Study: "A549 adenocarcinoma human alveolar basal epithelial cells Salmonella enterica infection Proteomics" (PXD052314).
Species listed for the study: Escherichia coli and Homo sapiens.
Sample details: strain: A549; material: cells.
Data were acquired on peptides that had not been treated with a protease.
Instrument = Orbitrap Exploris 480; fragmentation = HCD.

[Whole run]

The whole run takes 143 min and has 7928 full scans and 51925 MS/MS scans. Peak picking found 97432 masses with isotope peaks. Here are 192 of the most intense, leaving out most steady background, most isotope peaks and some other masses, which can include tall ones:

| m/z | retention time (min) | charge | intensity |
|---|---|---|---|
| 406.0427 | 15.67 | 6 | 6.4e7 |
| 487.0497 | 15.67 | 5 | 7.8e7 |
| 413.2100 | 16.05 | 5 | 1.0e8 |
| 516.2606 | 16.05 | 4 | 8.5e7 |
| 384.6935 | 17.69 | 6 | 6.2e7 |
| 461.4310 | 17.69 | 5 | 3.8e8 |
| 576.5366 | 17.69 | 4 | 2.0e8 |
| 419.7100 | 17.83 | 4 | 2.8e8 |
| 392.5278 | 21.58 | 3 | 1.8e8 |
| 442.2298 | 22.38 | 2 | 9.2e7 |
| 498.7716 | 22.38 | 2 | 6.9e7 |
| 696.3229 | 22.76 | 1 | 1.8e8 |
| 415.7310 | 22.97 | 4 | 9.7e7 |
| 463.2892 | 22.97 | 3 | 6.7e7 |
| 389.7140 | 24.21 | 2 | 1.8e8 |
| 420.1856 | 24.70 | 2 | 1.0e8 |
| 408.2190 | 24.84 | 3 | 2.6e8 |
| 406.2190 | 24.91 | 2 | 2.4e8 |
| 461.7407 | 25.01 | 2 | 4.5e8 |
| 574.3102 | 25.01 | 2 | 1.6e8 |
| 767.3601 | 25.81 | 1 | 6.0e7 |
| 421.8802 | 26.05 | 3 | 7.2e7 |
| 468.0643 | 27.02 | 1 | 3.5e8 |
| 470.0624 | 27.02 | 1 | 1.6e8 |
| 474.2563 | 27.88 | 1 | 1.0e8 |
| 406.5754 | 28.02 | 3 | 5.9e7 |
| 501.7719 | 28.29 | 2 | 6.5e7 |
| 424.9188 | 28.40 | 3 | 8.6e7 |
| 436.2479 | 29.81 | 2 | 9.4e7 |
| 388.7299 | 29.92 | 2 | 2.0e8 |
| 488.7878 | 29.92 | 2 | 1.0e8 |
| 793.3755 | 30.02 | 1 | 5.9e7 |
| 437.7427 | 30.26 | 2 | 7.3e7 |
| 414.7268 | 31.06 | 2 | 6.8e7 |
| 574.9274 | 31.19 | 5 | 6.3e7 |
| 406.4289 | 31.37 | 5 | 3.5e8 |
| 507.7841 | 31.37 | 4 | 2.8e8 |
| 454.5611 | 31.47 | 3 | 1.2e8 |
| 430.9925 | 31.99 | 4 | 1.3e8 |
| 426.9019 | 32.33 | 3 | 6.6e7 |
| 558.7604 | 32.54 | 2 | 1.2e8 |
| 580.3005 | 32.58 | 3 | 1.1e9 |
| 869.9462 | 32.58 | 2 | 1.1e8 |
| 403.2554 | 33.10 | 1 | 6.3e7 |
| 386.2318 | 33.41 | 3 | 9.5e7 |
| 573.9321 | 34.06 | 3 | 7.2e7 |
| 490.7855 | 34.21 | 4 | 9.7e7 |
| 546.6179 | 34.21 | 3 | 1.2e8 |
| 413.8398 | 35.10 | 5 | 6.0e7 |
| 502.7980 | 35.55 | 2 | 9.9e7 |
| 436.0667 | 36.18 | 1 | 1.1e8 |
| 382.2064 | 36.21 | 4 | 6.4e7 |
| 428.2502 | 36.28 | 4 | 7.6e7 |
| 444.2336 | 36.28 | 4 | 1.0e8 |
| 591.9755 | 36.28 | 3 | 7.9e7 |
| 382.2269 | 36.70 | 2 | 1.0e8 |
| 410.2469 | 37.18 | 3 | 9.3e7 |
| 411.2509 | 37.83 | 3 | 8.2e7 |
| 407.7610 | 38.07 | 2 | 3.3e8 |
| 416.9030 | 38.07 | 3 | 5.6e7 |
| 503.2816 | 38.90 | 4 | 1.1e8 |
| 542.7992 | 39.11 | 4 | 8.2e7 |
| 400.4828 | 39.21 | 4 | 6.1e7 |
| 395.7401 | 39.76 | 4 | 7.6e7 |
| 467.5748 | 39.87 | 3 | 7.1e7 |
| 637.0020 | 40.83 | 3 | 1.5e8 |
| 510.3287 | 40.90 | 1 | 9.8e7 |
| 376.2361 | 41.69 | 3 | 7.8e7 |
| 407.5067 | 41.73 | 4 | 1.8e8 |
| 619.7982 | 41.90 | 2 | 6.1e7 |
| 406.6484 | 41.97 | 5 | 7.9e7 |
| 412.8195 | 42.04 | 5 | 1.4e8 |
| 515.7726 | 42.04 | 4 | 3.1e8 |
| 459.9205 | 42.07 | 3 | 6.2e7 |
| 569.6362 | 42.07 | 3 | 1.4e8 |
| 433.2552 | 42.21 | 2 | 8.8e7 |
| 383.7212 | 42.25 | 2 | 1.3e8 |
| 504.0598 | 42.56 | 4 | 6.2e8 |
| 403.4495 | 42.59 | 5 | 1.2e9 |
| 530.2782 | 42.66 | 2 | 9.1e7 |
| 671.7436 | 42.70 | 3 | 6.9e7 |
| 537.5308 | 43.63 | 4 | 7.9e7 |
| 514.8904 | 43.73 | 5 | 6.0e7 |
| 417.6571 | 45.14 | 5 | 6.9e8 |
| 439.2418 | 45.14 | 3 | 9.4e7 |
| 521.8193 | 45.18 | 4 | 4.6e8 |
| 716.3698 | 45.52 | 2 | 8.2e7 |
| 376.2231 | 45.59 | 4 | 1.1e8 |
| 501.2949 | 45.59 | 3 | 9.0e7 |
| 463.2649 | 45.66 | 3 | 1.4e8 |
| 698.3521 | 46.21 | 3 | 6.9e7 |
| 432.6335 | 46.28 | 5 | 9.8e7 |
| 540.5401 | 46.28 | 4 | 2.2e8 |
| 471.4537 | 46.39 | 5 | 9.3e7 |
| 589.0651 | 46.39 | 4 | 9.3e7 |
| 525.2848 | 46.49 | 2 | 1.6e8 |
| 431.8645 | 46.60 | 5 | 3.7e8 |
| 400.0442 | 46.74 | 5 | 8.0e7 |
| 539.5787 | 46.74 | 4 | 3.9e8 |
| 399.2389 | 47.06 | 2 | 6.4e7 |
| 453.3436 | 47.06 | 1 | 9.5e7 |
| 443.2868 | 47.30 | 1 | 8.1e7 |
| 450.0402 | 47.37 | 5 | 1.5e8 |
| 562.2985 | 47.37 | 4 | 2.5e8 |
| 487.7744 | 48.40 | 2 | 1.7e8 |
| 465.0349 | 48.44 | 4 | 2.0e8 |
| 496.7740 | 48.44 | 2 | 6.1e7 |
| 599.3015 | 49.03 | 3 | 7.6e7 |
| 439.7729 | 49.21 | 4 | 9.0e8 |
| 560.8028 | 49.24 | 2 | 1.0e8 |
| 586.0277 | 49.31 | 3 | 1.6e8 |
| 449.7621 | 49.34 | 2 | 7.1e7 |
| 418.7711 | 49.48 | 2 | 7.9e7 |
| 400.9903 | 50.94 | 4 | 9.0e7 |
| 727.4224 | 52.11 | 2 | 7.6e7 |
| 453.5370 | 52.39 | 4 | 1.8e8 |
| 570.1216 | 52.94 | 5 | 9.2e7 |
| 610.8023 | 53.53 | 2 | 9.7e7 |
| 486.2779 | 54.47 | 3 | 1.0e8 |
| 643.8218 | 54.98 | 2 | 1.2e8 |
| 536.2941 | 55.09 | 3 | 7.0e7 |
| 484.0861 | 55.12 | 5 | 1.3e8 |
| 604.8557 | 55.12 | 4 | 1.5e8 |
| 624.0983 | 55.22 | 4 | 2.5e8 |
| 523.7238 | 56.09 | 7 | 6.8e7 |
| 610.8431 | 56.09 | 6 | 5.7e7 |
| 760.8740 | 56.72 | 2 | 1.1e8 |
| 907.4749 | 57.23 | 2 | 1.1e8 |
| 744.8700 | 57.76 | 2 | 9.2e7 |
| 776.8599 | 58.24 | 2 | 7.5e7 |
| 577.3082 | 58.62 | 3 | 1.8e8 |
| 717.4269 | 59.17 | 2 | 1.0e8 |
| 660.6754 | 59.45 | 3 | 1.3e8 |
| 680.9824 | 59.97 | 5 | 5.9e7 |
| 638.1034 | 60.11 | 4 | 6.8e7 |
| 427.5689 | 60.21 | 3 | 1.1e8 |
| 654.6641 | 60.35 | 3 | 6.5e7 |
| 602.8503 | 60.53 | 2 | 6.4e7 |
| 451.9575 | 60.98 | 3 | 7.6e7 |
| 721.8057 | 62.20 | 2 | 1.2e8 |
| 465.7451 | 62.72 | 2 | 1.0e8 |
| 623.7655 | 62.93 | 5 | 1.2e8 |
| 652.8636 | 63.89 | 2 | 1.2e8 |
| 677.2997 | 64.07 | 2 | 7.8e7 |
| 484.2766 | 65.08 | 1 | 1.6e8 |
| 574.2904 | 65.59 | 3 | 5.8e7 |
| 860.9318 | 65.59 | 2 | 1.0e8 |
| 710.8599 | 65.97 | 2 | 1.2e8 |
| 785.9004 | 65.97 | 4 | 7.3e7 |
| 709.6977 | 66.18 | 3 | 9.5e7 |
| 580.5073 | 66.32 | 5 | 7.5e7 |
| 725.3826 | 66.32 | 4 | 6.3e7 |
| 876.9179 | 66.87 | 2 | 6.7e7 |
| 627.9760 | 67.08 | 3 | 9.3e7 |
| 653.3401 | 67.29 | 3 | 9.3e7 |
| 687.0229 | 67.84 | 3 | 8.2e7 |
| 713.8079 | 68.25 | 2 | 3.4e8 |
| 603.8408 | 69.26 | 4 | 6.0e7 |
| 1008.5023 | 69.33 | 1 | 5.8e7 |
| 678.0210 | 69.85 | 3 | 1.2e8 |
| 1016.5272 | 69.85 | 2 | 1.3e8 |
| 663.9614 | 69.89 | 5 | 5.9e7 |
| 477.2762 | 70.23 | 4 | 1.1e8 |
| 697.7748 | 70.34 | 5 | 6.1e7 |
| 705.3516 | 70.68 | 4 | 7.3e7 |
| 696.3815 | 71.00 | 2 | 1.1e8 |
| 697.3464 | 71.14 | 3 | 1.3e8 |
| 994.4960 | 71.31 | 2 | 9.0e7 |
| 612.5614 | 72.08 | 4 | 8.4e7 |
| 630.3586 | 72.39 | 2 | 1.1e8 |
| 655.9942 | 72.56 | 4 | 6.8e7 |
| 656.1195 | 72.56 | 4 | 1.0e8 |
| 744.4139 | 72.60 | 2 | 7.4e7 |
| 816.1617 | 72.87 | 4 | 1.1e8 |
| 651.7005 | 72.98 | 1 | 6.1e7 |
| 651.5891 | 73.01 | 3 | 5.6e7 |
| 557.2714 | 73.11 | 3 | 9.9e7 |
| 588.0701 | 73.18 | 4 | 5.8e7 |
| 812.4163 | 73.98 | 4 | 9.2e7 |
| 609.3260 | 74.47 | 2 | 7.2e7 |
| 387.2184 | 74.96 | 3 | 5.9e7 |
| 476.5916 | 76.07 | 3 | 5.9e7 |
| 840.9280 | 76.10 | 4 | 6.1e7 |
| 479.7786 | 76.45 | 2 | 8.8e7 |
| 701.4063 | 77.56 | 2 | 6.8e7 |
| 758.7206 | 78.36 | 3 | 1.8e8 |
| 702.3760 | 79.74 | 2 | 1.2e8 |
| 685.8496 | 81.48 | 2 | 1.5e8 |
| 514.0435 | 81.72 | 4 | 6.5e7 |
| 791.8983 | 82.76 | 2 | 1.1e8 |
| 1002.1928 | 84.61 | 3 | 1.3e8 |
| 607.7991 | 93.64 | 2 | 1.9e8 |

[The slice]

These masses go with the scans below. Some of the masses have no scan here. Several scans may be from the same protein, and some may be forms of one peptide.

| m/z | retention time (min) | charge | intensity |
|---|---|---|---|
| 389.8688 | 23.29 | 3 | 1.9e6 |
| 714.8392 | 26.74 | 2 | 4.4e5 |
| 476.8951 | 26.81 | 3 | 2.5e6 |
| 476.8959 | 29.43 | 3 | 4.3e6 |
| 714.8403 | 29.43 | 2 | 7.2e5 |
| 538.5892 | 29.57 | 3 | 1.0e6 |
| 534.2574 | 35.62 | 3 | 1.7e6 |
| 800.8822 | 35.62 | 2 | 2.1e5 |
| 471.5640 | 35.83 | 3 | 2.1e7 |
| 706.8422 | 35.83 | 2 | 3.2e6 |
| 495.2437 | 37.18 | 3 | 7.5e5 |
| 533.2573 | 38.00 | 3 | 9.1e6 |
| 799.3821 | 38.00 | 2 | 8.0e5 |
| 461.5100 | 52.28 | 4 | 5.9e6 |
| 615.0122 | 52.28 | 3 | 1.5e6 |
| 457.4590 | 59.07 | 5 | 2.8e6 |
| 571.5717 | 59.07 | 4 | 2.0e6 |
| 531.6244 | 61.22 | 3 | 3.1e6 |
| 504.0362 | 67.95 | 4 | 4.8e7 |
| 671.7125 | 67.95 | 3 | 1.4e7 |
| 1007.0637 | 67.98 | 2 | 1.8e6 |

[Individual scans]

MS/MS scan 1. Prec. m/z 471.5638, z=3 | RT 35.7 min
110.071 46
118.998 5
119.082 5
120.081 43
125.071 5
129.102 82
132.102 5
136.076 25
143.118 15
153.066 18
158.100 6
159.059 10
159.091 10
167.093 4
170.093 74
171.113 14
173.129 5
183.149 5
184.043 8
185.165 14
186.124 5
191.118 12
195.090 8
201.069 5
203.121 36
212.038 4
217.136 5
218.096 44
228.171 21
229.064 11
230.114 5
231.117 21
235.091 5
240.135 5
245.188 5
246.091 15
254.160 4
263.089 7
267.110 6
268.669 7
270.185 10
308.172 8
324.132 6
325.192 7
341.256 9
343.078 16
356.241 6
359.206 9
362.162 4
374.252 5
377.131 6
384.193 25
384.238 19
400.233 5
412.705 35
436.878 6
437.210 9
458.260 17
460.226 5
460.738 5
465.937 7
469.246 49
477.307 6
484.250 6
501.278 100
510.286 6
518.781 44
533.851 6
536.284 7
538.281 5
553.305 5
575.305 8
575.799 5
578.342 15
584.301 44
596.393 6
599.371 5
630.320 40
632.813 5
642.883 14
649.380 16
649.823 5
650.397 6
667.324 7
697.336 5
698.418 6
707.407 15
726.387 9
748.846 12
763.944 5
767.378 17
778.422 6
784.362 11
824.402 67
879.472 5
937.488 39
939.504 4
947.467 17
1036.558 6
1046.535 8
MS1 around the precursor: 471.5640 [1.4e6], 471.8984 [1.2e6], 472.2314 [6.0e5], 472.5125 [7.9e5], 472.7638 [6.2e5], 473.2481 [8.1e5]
Interpretation: NMMVLGHEPRQT
Confidence: 99%
Protein: 26S proteasome non-ATPase regulatory subunit 14 (PSMD14, O00487)
Explained peaks: 501.28 y4; 630.32 y5; 767.38 y6; 384.19 y6(2+); 824.40 y7; 412.71 y7(2+); 937.49 y8; 469.25 y8(2+); 1036.56 y9; 518.78 y9(2+); 584.30 y10(2+); 649.82 y11(2+); 246.09 b2; 377.13 b3; 230.11 y2-18; 484.25 y4-17; 460.74 y8-17(2+); 229.06 b2-17; 218.10 a2; 143.12 int. LG-28; 171.11 int. LG; 203.12 int. MV-28; 231.12 int. MV; 254.16 int. PR; 263.09 int. MM; 267.11 int. HE; 308.17 int. LGH; 324.13 int. GHE; 110.07 Imm-H

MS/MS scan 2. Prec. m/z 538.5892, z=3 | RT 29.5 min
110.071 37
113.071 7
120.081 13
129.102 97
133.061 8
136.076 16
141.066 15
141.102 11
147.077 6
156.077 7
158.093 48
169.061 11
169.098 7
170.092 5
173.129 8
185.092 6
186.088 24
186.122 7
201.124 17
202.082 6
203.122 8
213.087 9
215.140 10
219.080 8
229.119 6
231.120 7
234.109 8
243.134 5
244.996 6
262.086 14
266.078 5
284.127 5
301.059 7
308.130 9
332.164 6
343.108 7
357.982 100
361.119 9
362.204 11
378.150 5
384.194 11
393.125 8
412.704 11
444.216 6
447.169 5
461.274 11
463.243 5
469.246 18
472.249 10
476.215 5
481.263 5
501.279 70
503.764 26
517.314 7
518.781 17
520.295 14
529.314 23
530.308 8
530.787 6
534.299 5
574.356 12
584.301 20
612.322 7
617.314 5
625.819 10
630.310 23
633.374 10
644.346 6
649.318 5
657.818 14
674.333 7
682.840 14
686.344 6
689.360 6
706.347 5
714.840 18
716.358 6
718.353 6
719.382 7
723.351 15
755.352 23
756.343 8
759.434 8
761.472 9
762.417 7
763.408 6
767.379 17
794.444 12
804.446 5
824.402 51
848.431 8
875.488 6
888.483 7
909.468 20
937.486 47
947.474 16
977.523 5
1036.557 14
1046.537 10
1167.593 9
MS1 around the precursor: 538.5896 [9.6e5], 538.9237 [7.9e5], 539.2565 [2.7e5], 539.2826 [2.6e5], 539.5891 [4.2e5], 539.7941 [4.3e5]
Compared with scan 1, this peptide measures about 201.08 Da heavier. The peaks in common include that scan's y6(2+), y7, y7(2+), y8, y8(2+), y9, y9(2+) and y10(2+). Moved by the same mass: that scan's b2 to 447.17 (b4 here).
Interpretation: NANM[Oxidation]MVLGHEPRQT
Confidence: 99%
Protein: 26S proteasome non-ATPase regulatory subunit 14 (PSMD14, O00487)
Explained peaks: 501.28 y4; 767.38 y6; 384.19 y6(2+); 824.40 y7; 412.70 y7(2+); 937.49 y8; 469.25 y8(2+); 1036.56 y9; 518.78 y9(2+); 1167.59 y10; 584.30 y10(2+); 657.82 y11(2+); 714.84 y12(2+); 186.09 b2; 447.17 b4; 625.82 y11-64(2+); 682.84 y12-64(2+); 169.06 b2-17; 158.09 a2; 378.15 int. M[Oxidation]MV; 393.13 int. NM[Oxidation]M; 110.07 Imm-H
Apparently also in the isolation window: APDGYIVKSQ/2 at m/z 539.28, with 147.08 y1; 169.10 b2; 234.11 y2; 284.13 b3; 362.20 y3; 461.27 y4; 574.36 y5; 716.36 b7; 794.44 y7; 909.47 y8

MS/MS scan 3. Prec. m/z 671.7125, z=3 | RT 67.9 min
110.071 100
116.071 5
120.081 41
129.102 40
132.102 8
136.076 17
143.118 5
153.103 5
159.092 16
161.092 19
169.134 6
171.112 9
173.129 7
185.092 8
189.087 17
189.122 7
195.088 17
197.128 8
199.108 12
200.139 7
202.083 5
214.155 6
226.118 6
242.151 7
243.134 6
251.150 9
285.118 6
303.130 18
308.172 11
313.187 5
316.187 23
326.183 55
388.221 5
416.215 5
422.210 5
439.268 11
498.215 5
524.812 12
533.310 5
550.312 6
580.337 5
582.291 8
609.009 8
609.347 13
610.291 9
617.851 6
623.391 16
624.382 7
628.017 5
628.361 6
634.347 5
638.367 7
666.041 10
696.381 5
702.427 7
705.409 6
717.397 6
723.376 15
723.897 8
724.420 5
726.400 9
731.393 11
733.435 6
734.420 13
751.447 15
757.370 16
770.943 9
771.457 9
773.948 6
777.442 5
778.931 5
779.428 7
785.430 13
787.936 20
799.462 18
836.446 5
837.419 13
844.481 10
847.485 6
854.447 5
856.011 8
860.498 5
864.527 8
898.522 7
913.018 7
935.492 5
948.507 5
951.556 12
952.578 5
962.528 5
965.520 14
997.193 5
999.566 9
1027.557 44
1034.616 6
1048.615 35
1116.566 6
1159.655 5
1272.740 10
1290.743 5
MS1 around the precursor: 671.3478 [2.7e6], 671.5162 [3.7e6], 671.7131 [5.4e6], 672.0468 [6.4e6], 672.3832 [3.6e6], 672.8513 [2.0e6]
Interpretation: TSNLGHLNKPSIQALIHGL
Confidence: 99%
Protein: 26S proteasome non-ATPase regulatory subunit 14 (PSMD14, O00487)
Explained peaks: 132.10 y1; 189.12 y2; 326.18 y3; 439.27 y4; 623.39 y6; 751.45 y7; 864.53 y8; 951.56 y9; 1048.62 y10; 524.81 y10(2+); 1290.74 y12; 702.43 y13(2+); 770.94 y14(2+); 799.46 y15(2+); 856.01 y16(2+); 189.09 b2; 303.13 b3; 416.22 b4; 610.29 b6; 723.38 b7; 837.42 b8; 965.52 b9; 731.39 b14(2+); 787.94 b15(2+); 844.48 b16(2+); 913.02 b17(2+); 171.11 y2-18; 308.17 y3-18; 734.42 y7-17; 580.34 y11-17(2+); 1272.74 y12-18; 847.49 y16-17(2+); 285.12 b3-18; 948.51 b9-17; 778.93 b15-18(2+); 779.43 b15-17(2+); 161.09 a2; 388.22 a4; 666.04 p-17(3+); 185.09 int. PS; 195.09 int. GH; 202.08 int. SN; 214.16 int. IQ-28; 242.15 int. IQ; 251.15 int. HL; 313.19 int. KPS; 110.07 Imm-H

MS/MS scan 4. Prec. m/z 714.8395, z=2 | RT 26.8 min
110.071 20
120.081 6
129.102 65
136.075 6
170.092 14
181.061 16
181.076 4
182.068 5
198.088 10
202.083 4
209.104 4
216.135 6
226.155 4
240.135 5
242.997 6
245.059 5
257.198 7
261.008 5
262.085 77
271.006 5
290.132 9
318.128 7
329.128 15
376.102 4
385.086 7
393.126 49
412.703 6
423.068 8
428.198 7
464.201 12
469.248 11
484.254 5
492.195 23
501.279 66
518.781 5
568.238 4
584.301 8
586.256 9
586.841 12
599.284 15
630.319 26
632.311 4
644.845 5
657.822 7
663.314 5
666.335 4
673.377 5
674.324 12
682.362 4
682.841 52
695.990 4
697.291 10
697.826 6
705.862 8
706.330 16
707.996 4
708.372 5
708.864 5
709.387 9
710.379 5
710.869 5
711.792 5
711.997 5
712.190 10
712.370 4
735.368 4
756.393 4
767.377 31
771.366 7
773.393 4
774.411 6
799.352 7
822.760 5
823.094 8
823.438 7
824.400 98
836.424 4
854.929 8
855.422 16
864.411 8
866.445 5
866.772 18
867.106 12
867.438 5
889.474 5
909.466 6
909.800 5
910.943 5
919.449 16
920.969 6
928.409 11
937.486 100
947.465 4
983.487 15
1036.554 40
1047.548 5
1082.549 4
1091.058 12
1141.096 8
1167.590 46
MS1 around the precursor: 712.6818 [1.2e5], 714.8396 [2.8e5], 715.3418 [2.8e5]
Against scan 1, this peptide measures about 15.99 Da heavier. The peaks in common include scan 1's y6, y7, y7(2+), y8, y8(2+), y9, y9(2+) and y10(2+). Shifted by that mass, divided by the ion's charge: scan 1's b2 to 262.09, b3 to 393.13, y11(2+) to 657.82.
Interpretation: NM[Oxidation]MVLGHEPRQT
Confidence: 99%
Protein: 26S proteasome non-ATPase regulatory subunit 14 (PSMD14, O00487)
Explained peaks: 501.28 y4; 630.32 y5; 767.38 y6; 824.40 y7; 412.70 y7(2+); 937.49 y8; 469.25 y8(2+); 1036.55 y9; 518.78 y9(2+); 1167.59 y10; 584.30 y10(2+); 657.82 y11(2+); 262.09 b2; 393.13 b3; 492.20 b4; 799.35 b7; 928.41 b8; 484.25 y4-17; 198.09 b2-64; 245.06 b2-17; 329.13 b3-64; 376.10 b3-17; 428.20 b4-64; 464.20 a4; 771.37 a7; 682.84 p-64(2+); 706.33 p-17(2+); 110.07 Imm-H

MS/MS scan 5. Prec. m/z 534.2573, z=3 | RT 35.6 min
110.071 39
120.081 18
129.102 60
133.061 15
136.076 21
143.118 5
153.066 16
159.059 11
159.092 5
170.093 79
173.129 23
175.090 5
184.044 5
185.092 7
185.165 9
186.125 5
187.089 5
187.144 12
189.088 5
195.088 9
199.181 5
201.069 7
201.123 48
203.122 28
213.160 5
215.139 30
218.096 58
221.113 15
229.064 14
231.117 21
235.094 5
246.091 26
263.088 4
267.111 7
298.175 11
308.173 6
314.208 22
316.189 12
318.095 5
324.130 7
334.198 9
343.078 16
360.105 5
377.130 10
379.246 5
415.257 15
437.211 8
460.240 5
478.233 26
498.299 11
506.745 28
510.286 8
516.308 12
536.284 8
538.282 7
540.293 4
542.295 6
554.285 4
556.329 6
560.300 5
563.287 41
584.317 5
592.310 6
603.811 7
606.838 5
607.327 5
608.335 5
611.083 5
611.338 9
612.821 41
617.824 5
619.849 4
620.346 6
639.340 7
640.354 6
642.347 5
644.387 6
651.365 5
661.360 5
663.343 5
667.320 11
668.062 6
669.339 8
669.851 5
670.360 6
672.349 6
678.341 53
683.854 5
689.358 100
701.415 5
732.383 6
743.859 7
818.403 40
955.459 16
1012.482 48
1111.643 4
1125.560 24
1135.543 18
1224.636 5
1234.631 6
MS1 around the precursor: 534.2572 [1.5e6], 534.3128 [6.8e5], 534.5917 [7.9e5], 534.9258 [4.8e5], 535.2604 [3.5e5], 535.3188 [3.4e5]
Against scan 1, the neutral mass is about 188.08 Da heavier. Recurring here: that scan's b2 and b3. Shifted by that mass, divided by the ion's charge: that scan's y4 to 689.36 (y6 here), y5 to 818.40 (y7 here), y6 to 955.46 (y8 here), y6(2+) to 478.23 (y8(2+) here), y7 to 1012.48 (y9 here).
Interpretation: NMMVLGHEPRQTTS
Confidence: 99%
Protein: 26S proteasome non-ATPase regulatory subunit 14 (PSMD14, O00487)
Explained peaks: 592.31 y5; 689.36 y6; 818.40 y7; 955.46 y8; 478.23 y8(2+); 1012.48 y9; 506.75 y9(2+); 1125.56 y10; 563.29 y10(2+); 1224.64 y11; 612.82 y11(2+); 678.34 y12(2+); 743.86 y13(2+); 246.09 b2; 377.13 b3; 189.09 y2-18; 554.29 y10-18(2+); 603.81 y11-18(2+); 669.34 y12-18(2+); 229.06 b2-17; 360.11 b3-17; 218.10 a2; 185.17 int. VL-28; 195.09 int. GH; 203.12 int. MV-28; 213.16 int. VL; 231.12 int. MV; 235.09 int. MM-28; 263.09 int. MM; 267.11 int. HE; 308.17 int. LGH; 324.13 int. GHE; 437.21 int. LGHE; 584.32 int. PRQTT; 110.07 Imm-H

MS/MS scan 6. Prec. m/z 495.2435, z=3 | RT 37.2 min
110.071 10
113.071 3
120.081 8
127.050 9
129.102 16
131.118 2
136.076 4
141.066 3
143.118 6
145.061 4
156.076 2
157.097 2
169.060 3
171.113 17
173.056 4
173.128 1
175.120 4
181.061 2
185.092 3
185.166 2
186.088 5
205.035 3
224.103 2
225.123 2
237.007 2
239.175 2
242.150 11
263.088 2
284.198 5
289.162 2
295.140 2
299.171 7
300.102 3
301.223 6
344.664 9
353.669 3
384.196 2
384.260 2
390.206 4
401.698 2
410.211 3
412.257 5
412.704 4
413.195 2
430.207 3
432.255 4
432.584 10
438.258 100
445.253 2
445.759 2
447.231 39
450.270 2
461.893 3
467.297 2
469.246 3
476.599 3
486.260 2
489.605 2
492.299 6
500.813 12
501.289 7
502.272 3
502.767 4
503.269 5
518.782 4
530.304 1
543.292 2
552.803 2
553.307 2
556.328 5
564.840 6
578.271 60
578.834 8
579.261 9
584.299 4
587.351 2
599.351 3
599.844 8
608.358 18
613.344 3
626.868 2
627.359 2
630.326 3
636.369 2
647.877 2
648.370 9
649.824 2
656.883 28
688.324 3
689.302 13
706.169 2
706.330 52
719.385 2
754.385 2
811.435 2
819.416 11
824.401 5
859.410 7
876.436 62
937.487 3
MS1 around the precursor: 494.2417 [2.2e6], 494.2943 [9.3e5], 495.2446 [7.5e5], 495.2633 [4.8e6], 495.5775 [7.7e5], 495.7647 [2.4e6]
Against scan 1, the neutral mass is about 71.04 Da heavier. The peaks in common include scan 1's y6(2+), y7, y7(2+), y8, y8(2+), y9(2+), y10(2+) and y11(2+).
Interpretation: ANMMVLGHEPRQT
Confidence: 90%
Protein: 26S proteasome non-ATPase regulatory subunit 14 (PSMD14, O00487)
Explained peaks: 630.33 y5; 384.20 y6(2+); 824.40 y7; 412.70 y7(2+); 937.49 y8; 469.25 y8(2+); 518.78 y9(2+); 584.30 y10(2+); 649.82 y11(2+); 186.09 b2; 169.06 b2-17; 300.10 b3-17; 110.07 Imm-H
Apparently also in the isolation window: IGLQMGTNR/2 at m/z 495.26, with 171.11 b2; 175.12 y1; 284.20 b3; 289.16 y2; 412.26 b4; 447.23 y4; 578.27 y5; 706.33 y6; 819.42 y7; 876.44 y8

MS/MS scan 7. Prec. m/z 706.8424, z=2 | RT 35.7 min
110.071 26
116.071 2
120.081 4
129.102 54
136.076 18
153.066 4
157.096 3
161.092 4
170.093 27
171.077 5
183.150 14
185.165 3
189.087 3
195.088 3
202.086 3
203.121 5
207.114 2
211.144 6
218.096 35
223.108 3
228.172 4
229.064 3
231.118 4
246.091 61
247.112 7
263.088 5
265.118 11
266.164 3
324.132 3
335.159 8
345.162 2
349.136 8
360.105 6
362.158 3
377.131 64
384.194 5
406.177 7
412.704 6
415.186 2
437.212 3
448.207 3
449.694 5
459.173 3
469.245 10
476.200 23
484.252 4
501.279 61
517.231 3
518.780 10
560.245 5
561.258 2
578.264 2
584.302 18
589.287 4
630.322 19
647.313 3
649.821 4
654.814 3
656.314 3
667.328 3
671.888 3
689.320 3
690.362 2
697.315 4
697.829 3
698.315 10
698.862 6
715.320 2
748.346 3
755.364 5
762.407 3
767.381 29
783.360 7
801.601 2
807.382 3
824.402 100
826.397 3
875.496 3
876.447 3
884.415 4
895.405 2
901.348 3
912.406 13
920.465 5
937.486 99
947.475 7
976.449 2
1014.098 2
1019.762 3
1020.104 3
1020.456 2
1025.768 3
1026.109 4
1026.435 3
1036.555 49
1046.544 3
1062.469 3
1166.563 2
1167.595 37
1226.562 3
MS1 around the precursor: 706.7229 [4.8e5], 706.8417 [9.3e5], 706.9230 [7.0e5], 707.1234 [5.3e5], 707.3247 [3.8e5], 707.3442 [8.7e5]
The same neutral mass as scan 1, at another charge and at about the same time. Recurring here: scan 1's y7, y7(2+), y8, y8(2+), y9, y9(2+), y10(2+) and y11(2+).
Interpretation: NMMVLGHEPRQT
Confidence: 99%
Protein: 26S proteasome non-ATPase regulatory subunit 14 (PSMD14, O00487)
Explained peaks: 501.28 y4; 630.32 y5; 767.38 y6; 384.19 y6(2+); 824.40 y7; 412.70 y7(2+); 937.49 y8; 469.25 y8(2+); 1036.56 y9; 518.78 y9(2+); 1167.60 y10; 584.30 y10(2+); 649.82 y11(2+); 246.09 b2; 377.13 b3; 476.20 b4; 589.29 b5; 783.36 b7; 912.41 b8; 647.31 b11(2+); 484.25 y4-17; 807.38 y7-17; 920.47 y8-17; 229.06 b2-17; 360.11 b3-17; 459.17 b4-17; 218.10 a2; 349.14 a3; 448.21 a4; 884.42 a8; 195.09 int. GH; 203.12 int. MV-28; 231.12 int. MV; 263.09 int. MM; 324.13 int. GHE; 362.16 int. MMV; 437.21 int. LGHE; 110.07 Imm-H

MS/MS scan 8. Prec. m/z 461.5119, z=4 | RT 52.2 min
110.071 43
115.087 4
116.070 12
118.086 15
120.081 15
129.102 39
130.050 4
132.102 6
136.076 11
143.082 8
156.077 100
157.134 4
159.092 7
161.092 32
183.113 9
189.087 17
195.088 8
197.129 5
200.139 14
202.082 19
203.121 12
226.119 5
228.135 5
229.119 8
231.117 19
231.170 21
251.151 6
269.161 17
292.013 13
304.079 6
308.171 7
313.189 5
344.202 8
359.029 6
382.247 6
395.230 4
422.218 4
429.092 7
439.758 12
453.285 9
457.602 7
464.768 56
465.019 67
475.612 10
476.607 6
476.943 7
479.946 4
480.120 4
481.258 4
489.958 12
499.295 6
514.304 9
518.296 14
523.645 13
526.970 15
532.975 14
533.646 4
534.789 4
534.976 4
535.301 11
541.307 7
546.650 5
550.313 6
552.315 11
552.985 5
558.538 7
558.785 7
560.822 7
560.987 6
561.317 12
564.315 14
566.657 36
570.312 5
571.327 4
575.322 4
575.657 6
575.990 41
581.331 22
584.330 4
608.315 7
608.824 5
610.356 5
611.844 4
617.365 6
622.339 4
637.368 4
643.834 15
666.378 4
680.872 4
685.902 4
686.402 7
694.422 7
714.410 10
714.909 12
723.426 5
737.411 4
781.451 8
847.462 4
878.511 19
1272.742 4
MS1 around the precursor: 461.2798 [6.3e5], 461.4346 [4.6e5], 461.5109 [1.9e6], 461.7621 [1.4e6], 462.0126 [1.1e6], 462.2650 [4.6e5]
Compared with scan 3, the neutral mass is about 170.10 Da lighter. Shared peaks include scan 3's b2. Shifted by that mass, divided by the ion's charge: that scan's y6 to 453.29 (y4 here), y8 to 694.42 (y6 here), y9 to 781.45 (y7 here), y10 to 878.51 (y8 here), y10(2+) to 439.76 (y8(2+) here).
Interpretation: TSNLGHLNKPSIQALIH
Confidence: 99%
Protein: 26S proteasome non-ATPase regulatory subunit 14 (PSMD14, O00487)
Explained peaks: 156.08 y1; 269.16 y2; 382.25 y3; 453.29 y4; 581.33 y5; 694.42 y6; 781.45 y7; 878.51 y8; 439.76 y8(2+); 560.82 y10(2+); 617.37 y11(2+); 685.90 y12(2+); 457.60 y12(3+); 714.41 y13(2+); 476.61 y13(3+); 514.30 y14(3+); 552.32 y15(3+); 189.09 b2; 251.15 y2-18; 564.32 y5-17; 161.09 a2; 308.17 int. LGH; 313.19 int. KPS; 422.22 int. NLGH; 610.36 int. PSIQAL; 110.07 Imm-H; 476.94 y13(3+) isotope; 686.40 y12(2+) isotope; 714.91 y13(2+) isotope

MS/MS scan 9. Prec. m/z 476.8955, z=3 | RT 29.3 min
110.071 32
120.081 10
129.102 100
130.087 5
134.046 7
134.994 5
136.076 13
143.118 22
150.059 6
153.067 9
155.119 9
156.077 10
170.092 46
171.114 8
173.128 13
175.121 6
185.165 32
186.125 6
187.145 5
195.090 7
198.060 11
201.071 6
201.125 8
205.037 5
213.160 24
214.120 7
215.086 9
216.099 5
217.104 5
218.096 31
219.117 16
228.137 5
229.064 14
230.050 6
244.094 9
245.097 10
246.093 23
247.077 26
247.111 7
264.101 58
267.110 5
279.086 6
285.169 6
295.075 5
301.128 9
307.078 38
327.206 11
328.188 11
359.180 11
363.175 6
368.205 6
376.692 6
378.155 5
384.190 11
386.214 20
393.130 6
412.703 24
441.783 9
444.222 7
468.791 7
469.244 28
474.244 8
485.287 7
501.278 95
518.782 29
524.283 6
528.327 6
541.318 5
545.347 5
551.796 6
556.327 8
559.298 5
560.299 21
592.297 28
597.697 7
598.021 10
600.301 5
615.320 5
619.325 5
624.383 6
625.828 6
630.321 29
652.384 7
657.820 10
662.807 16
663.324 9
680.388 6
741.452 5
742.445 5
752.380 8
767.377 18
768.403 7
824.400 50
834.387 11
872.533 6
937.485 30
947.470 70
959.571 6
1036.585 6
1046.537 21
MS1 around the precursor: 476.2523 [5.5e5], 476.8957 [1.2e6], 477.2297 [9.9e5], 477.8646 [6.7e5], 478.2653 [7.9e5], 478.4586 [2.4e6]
Same neutral mass as scan 4, at another charge, but 3 min later. A modification may sit on another residue here, which would move the fragments between the two sites. Recurring here: that scan's y5, y6, y7, y7(2+), y8, y8(2+), y9(2+) and y11(2+).
Interpretation: NMM[Oxidation]VLGHEPRQT
Confidence: 99%
Protein: 26S proteasome non-ATPase regulatory subunit 14 (PSMD14, O00487)
Explained peaks: 501.28 y4; 630.32 y5; 767.38 y6; 384.19 y6(2+); 824.40 y7; 412.70 y7(2+); 937.49 y8; 469.24 y8(2+); 518.78 y9(2+); 592.30 y10(2+); 657.82 y11(2+); 246.09 b2; 393.13 b3; 386.21 y3-18; 560.30 y10-64(2+); 229.06 b2-17; 218.10 a2; 110.07 Imm-H

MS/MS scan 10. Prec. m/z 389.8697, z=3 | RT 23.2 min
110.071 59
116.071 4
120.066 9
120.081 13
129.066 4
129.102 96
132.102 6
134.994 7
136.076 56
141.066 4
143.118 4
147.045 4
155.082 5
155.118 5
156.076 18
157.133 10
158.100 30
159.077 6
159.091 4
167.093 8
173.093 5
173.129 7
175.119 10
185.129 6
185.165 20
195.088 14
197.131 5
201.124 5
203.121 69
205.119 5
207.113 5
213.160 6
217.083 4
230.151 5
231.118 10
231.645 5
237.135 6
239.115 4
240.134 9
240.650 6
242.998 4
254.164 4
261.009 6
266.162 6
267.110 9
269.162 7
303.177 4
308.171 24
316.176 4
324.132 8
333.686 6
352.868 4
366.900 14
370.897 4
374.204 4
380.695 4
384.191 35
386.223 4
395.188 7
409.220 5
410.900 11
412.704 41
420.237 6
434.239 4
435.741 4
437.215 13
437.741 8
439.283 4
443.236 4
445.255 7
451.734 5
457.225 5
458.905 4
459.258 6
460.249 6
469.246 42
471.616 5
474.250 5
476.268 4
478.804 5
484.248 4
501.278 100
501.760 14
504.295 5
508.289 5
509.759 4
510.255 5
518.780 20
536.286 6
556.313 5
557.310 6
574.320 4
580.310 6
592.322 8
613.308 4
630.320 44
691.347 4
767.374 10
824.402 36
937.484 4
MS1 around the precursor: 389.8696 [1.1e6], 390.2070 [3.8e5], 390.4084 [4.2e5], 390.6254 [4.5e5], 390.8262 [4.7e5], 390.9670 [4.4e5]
Relative to scan 1, this peptide measures about 245.08 Da lighter. The peaks in common include scan 1's y5, y6, y6(2+), y7, y7(2+), y8, y8(2+) and y9(2+).
Interpretation: MVLGHEPRQT
Confidence: 99%
Protein: 26S proteasome non-ATPase regulatory subunit 14 (PSMD14, O00487)
Explained peaks: 120.07 y1; 501.28 y4; 630.32 y5; 767.37 y6; 384.19 y6(2+); 824.40 y7; 412.70 y7(2+); 937.48 y8; 469.25 y8(2+); 518.78 y9(2+); 231.12 b2; 484.25 y4-17; 451.73 b8-18(2+); 203.12 a2; 167.09 int. GH-28; 185.17 int. VL-28; 195.09 int. GH; 213.16 int. VL; 239.12 int. HE-28; 267.11 int. HE; 308.17 int. LGH; 324.13 int. GHE; 437.22 int. LGHE; 110.07 Imm-H

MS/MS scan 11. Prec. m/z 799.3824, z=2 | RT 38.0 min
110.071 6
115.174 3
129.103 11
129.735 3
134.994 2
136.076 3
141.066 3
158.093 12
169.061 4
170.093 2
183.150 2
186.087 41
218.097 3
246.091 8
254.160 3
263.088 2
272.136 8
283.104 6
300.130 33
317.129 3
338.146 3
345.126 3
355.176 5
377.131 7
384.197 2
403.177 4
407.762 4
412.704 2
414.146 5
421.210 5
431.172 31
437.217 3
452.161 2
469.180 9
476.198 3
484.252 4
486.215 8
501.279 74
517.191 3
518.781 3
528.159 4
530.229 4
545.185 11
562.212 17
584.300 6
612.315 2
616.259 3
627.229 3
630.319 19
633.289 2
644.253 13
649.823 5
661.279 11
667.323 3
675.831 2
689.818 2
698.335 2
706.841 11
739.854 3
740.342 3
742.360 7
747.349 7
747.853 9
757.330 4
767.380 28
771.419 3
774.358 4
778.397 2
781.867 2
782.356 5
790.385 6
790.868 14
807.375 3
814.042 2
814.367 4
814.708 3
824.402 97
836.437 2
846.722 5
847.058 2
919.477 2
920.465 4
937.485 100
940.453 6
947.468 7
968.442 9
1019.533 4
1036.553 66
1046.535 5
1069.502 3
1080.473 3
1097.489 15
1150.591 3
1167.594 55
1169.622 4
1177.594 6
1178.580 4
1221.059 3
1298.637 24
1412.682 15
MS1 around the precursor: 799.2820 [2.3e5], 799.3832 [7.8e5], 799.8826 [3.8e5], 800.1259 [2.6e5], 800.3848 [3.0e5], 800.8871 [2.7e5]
Against scan 2, the neutral mass is about 16.00 Da lighter. Recurring here: that scan's y6, y7, y7(2+), y8, y9, y9(2+), y10 and y10(2+). Moved by the same mass, divided by the ion's charge: that scan's b4 to 431.17, y11(2+) to 649.82, y12(2+) to 706.84.
Interpretation: NANMMVLGHEPRQT
Confidence: 99%
Protein: 26S proteasome non-ATPase regulatory subunit 14 (PSMD14, O00487)
Explained peaks: 501.28 y4; 630.32 y5; 767.38 y6; 824.40 y7; 412.70 y7(2+); 937.49 y8; 1036.55 y9; 518.78 y9(2+); 1167.59 y10; 584.30 y10(2+); 1298.64 y11; 649.82 y11(2+); 1412.68 y12; 706.84 y12(2+); 742.36 y13(2+); 186.09 b2; 300.13 b3; 431.17 b4; 562.21 b5; 661.28 b6; 774.36 b7; 968.44 b9; 1097.49 b10; 675.83 b12(2+); 739.85 b13(2+); 484.25 y4-17; 612.32 y5-18; 807.38 y7-17; 919.48 y8-18; 920.47 y8-17; 1019.53 y9-17; 698.34 y12-17(2+); 169.06 b2-17; 283.10 b3-17; 414.15 b4-17; 545.19 b5-17; 644.25 b6-17; 757.33 b7-17; 814.37 b8-17; 158.09 a2; 272.14 a3; 403.18 a4; 633.29 a6; 940.45 a9; 790.39 p-18(2+); 790.87 p-17(2+); 218.10 int. NM-28; 246.09 int. NM; 254.16 int. PR; 263.09 int. MM; 317.13 int. ANM; 377.13 int. NMM; 437.22 int. LGHE; 476.20 int. NMMV; 110.07 Imm-H

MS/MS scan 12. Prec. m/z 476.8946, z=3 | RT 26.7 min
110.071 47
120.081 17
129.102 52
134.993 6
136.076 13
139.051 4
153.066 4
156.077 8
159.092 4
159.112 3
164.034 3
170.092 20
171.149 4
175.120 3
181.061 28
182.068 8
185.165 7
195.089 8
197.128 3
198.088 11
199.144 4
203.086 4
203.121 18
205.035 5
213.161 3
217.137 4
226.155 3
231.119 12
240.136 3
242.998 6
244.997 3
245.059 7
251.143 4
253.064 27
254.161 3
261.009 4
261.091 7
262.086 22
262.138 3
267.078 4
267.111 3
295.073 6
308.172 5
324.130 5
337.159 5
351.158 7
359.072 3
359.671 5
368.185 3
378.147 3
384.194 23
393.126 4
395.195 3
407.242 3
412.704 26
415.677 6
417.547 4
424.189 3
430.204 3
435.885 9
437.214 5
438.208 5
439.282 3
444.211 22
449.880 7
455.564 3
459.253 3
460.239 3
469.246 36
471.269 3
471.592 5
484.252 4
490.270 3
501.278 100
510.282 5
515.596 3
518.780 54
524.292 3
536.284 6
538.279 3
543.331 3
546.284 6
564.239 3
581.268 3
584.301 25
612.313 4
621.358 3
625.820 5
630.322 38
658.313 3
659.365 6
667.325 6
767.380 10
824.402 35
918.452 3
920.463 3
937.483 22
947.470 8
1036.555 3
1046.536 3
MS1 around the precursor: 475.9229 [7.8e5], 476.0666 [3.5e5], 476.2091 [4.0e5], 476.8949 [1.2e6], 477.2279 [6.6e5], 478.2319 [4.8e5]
Same neutral mass as scan 4, at another charge and at about the same time. Recurring here: that scan's y6, y7, y7(2+), y8, y8(2+), y9, y9(2+) and y10(2+).
Interpretation: NM[Oxidation]MVLGHEPRQT
Confidence: 99%
Protein: 26S proteasome non-ATPase regulatory subunit 14 (PSMD14, O00487)
Explained peaks: 501.28 y4; 251.14 y4(2+); 630.32 y5; 767.38 y6; 384.19 y6(2+); 824.40 y7; 412.70 y7(2+); 937.48 y8; 469.25 y8(2+); 1036.56 y9; 518.78 y9(2+); 584.30 y10(2+); 262.09 b2; 393.13 b3; 484.25 y4-17; 612.31 y5-18; 920.46 y8-17; 460.24 y8-18(2+); 198.09 b2-64; 245.06 b2-17; 455.56 p-64(3+); 185.17 int. VL-28; 195.09 int. GH; 213.16 int. VL; 254.16 int. PR; 267.11 int. HE; 308.17 int. LGH; 324.13 int. GHE; 407.24 int. VLGH; 437.21 int. LGHE; 110.07 Imm-H

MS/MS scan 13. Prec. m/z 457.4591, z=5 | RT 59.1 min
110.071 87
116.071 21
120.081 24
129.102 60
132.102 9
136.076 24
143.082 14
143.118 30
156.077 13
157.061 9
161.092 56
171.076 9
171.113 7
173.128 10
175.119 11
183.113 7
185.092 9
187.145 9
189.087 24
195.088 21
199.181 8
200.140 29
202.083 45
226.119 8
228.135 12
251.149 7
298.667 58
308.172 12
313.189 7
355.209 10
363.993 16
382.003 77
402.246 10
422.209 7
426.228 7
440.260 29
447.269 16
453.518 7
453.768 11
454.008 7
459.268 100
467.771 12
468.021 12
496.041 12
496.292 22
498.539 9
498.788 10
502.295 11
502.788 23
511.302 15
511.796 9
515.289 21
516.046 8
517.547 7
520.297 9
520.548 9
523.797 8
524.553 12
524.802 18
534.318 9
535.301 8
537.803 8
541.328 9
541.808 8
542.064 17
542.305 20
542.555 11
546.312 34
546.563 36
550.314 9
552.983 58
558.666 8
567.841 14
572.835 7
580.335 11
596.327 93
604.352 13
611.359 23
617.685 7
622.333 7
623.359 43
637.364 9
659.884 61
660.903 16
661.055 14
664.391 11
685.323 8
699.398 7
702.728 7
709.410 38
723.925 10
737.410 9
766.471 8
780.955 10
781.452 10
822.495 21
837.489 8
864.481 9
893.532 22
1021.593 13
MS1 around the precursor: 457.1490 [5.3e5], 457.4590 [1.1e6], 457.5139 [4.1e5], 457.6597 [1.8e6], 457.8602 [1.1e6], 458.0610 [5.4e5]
Against scan 3, the neutral mass is about 270.14 Da heavier. The peaks in common include scan 3's b2. Shifted by that mass: that scan's y1 to 402.25 (y3 here), y2 to 459.27 (y4 here), y3 to 596.33 (y5 here), y4 to 709.41 (y6 here), y6 to 893.53 (y8 here).
Interpretation: TSNLGHLNKPSIQALIHGLNR
Confidence: 99%
Protein: 26S proteasome non-ATPase regulatory subunit 14 (PSMD14, O00487)
Explained peaks: 175.12 y1; 402.25 y3; 459.27 y4; 596.33 y5; 298.67 y5(2+); 709.41 y6; 355.21 y6(2+); 822.50 y7; 893.53 y8; 447.27 y8(2+); 1021.59 y9; 511.30 y9(2+); 567.84 y10(2+); 611.36 y11(2+); 659.88 y12(2+); 440.26 y12(3+); 723.93 y13(2+); 780.96 y14(2+); 837.49 y15(2+); 558.67 y15(3+); 604.35 y16(3+); 623.36 y17(3+); 661.06 y18(3+); 189.09 b2; 502.79 y9-17(2+); 171.08 b2-18; 161.09 a2; 143.12 int. LG-28; 171.11 int. LG; 185.09 int. PS; 195.09 int. GH; 200.14 int. NL-28; 202.08 int. SN; 228.14 int. NL; 251.15 int. HL; 308.17 int. LGH; 313.19 int. KPS; 110.07 Imm-H; 781.45 y14(2+) isotope

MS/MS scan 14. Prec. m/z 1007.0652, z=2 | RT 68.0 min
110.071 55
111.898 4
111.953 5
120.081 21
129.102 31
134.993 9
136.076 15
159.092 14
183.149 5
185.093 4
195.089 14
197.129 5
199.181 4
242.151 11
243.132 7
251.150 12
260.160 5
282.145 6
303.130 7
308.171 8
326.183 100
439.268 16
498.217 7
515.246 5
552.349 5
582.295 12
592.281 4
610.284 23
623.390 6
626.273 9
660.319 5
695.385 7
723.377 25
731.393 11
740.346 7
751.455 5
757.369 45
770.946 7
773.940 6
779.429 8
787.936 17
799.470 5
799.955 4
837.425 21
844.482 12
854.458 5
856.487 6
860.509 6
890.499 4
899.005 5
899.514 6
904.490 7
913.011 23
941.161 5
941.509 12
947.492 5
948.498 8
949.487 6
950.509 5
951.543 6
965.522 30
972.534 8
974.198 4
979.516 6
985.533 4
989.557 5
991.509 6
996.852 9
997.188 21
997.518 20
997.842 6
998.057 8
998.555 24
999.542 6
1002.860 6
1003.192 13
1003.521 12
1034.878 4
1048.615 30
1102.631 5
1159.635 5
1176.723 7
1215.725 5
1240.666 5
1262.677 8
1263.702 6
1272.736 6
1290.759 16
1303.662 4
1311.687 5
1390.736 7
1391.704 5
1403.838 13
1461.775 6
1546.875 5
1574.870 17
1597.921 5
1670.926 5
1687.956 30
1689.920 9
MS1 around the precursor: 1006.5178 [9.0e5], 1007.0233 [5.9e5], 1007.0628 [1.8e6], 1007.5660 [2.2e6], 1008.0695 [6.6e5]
The same neutral mass as scan 3, in a different charge state and at about the same time. Shared peaks include that scan's y3, y4, y6, y7, y10, y12, y14(2+) and y15(2+).
Interpretation: TSNLGHLNKPSIQALIHGL
Confidence: 98%
Protein: 26S proteasome non-ATPase regulatory subunit 14 (PSMD14, O00487)
Explained peaks: 326.18 y3; 439.27 y4; 552.35 y5; 623.39 y6; 751.46 y7; 1048.62 y10; 1176.72 y11; 1290.76 y12; 1403.84 y13; 770.95 y14(2+); 1597.92 y15; 799.47 y15(2+); 303.13 b3; 610.28 b6; 723.38 b7; 837.43 b8; 965.52 b9; 1262.68 b12; 1390.74 b13; 1461.78 b14; 731.39 b14(2+); 1574.87 b15; 787.94 b15(2+); 1687.96 b16; 844.48 b16(2+); 913.01 b17(2+); 941.51 b18(2+); 308.17 y3-18; 1272.74 y12-18; 592.28 b6-18; 947.49 b9-18; 948.50 b9-17; 779.43 b15-17(2+); 1670.93 b16-17; 904.49 b17-17(2+); 695.39 a7; 1546.88 a15; 998.06 p-18(2+); 998.56 p-17(2+); 185.09 int. PS; 195.09 int. GH; 242.15 int. IQ; 251.15 int. HL; 110.07 Imm-H

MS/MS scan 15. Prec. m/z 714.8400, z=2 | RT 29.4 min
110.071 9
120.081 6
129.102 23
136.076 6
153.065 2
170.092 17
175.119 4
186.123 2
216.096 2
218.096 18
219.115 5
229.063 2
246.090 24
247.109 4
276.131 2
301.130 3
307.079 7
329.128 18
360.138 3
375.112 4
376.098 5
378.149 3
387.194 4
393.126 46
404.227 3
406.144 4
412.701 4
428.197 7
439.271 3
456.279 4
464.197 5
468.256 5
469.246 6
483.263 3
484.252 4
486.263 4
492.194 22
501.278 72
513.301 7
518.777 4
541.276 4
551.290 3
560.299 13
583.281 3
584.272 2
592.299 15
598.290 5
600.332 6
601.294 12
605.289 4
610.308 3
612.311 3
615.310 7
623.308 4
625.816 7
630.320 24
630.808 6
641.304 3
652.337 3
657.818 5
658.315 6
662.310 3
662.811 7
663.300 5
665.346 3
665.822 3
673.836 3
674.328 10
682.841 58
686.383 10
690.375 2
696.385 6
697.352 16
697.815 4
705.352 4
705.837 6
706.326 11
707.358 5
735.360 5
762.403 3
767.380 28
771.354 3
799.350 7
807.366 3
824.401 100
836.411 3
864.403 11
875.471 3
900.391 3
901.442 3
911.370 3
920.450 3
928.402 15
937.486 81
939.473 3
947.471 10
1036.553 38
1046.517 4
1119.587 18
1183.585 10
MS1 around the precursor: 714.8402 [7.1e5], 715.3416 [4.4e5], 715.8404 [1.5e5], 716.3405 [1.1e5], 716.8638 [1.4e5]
Same neutral mass as scan 9, in a different charge state and at about the same time. Recurring here: that scan's y6, y7, y7(2+), y8, y8(2+), y9(2+), y10(2+) and y11(2+).
Interpretation: NMM[Oxidation]VLGHEPRQT
Confidence: 99%
Protein: 26S proteasome non-ATPase regulatory subunit 14 (PSMD14, O00487)
Explained peaks: 404.23 y3; 501.28 y4; 630.32 y5; 767.38 y6; 824.40 y7; 412.70 y7(2+); 937.49 y8; 469.25 y8(2+); 1036.55 y9; 518.78 y9(2+); 1183.59 y10; 592.30 y10(2+); 657.82 y11(2+); 246.09 b2; 393.13 b3; 492.19 b4; 928.40 b8; 483.26 y4-18; 484.25 y4-17; 612.31 y5-18; 920.45 y8-17; 1119.59 y10-64; 560.30 y10-64(2+); 625.82 y11-64(2+); 229.06 b2-17; 329.13 b3-64; 375.11 b3-18; 376.10 b3-17; 428.20 b4-64; 735.36 b7-64; 864.40 b8-64; 911.37 b8-17; 218.10 a2; 464.20 a4; 682.84 p-64(2+); 705.84 p-18(2+); 706.33 p-17(2+); 219.12 int. M[Oxidation]V-28; 247.11 int. M[Oxidation]V; 378.15 int. MM[Oxidation]V; 110.07 Imm-H; 658.32 y11(2+) isotope

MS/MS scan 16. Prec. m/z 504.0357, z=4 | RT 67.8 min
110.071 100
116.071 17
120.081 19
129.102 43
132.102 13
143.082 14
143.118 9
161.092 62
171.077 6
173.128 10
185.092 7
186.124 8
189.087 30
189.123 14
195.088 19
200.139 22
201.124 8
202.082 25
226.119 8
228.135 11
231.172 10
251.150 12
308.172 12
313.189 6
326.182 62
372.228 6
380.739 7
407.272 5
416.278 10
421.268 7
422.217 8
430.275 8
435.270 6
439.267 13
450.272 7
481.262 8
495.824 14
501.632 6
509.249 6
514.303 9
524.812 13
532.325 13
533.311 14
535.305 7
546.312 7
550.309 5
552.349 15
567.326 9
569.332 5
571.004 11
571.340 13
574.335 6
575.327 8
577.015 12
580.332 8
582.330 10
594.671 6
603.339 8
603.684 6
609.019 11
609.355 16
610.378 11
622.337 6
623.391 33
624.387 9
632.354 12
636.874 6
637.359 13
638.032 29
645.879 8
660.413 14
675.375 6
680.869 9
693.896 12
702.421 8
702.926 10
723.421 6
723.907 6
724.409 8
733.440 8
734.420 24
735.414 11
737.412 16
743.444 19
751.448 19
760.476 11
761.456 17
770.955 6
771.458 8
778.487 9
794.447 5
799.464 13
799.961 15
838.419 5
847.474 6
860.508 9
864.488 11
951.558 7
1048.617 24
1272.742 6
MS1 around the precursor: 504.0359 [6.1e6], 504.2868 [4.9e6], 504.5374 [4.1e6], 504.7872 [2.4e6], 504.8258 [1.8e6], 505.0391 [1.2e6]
The same neutral mass as scan 3, at another charge and at about the same time. The peaks in common include that scan's y6, y7, y9, y10, y10(2+), y13(2+), y14(2+) and y15(2+).
Interpretation: TSNLGHLNKPSIQALIHGL
Confidence: 99%
Protein: 26S proteasome non-ATPase regulatory subunit 14 (PSMD14, O00487)
Explained peaks: 132.10 y1; 189.12 y2; 326.18 y3; 439.27 y4; 552.35 y5; 623.39 y6; 751.45 y7; 951.56 y9; 1048.62 y10; 524.81 y10(2+); 645.88 y12(2+); 702.42 y13(2+); 770.96 y14(2+); 514.30 y14(3+); 799.46 y15(2+); 533.31 y15(3+); 571.00 y16(3+); 638.03 y18(3+); 189.09 b2; 308.17 y3-18; 734.42 y7-17; 1272.74 y12-18; 636.87 y12-18(2+); 637.36 y12-17(2+); 171.08 b2-18; 161.09 a2; 173.13 int. SI-28; 185.09 int. PS; 195.09 int. GH; 200.14 int. NL-28; 201.12 int. SI; 202.08 int. SN; 228.14 int. NL; 251.15 int. HL; 313.19 int. KPS; 422.22 int. NLGH; 435.27 int. ALIH; 110.07 Imm-H; 571.34 y16(3+) isotope; 702.93 y13(2+) isotope; 771.46 y14(2+) isotope; 799.96 y15(2+) isotope

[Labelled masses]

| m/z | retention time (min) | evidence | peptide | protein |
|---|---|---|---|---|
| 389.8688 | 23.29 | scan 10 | MVLGHEPRQT | PSMD14 |
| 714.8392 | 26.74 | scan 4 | NM[Oxidation]MVLGHEPRQT | PSMD14 |
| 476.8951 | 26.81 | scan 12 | NM[Oxidation]MVLGHEPRQT | PSMD14 |
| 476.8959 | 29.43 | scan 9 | NMM[Oxidation]VLGHEPRQT | PSMD14 |
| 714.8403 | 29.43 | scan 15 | NMM[Oxidation]VLGHEPRQT | PSMD14 |
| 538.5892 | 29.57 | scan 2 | NANM[Oxidation]MVLGHEPRQT | PSMD14 |
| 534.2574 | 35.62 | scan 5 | NMMVLGHEPRQTTS | PSMD14 |
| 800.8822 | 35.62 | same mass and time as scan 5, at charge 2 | NMMVLGHEPRQTTS | PSMD14 |
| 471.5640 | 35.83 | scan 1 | NMMVLGHEPRQT | PSMD14 |
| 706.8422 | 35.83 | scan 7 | NMMVLGHEPRQT | PSMD14 |
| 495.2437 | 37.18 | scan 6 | ANMMVLGHEPRQT | PSMD14 |
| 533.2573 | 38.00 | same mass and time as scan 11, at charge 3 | NANMMVLGHEPRQT | PSMD14 |
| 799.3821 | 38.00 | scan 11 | NANMMVLGHEPRQT | PSMD14 |
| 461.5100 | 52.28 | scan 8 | TSNLGHLNKPSIQALIH | PSMD14 |
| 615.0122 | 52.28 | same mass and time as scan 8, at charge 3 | TSNLGHLNKPSIQALIH | PSMD14 |
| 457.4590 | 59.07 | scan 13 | TSNLGHLNKPSIQALIHGLNR | PSMD14 |
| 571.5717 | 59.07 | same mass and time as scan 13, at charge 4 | TSNLGHLNKPSIQALIHGLNR | PSMD14 |
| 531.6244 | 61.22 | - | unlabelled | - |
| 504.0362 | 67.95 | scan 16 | TSNLGHLNKPSIQALIHGL | PSMD14 |
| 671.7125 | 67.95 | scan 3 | TSNLGHLNKPSIQALIHGL | PSMD14 |
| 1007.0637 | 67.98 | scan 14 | TSNLGHLNKPSIQALIHGL | PSMD14 |

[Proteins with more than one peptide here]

- Scans 1, 2, 3, 4, 5, 6, 7, 8, 9, 10, 11, 12, 13, 14, 15 and 16: 8 peptides of 26S proteasome non-ATPase regulatory subunit 14 (PSMD14, O00487). These scans cover residues 164-198 of its 310 residues.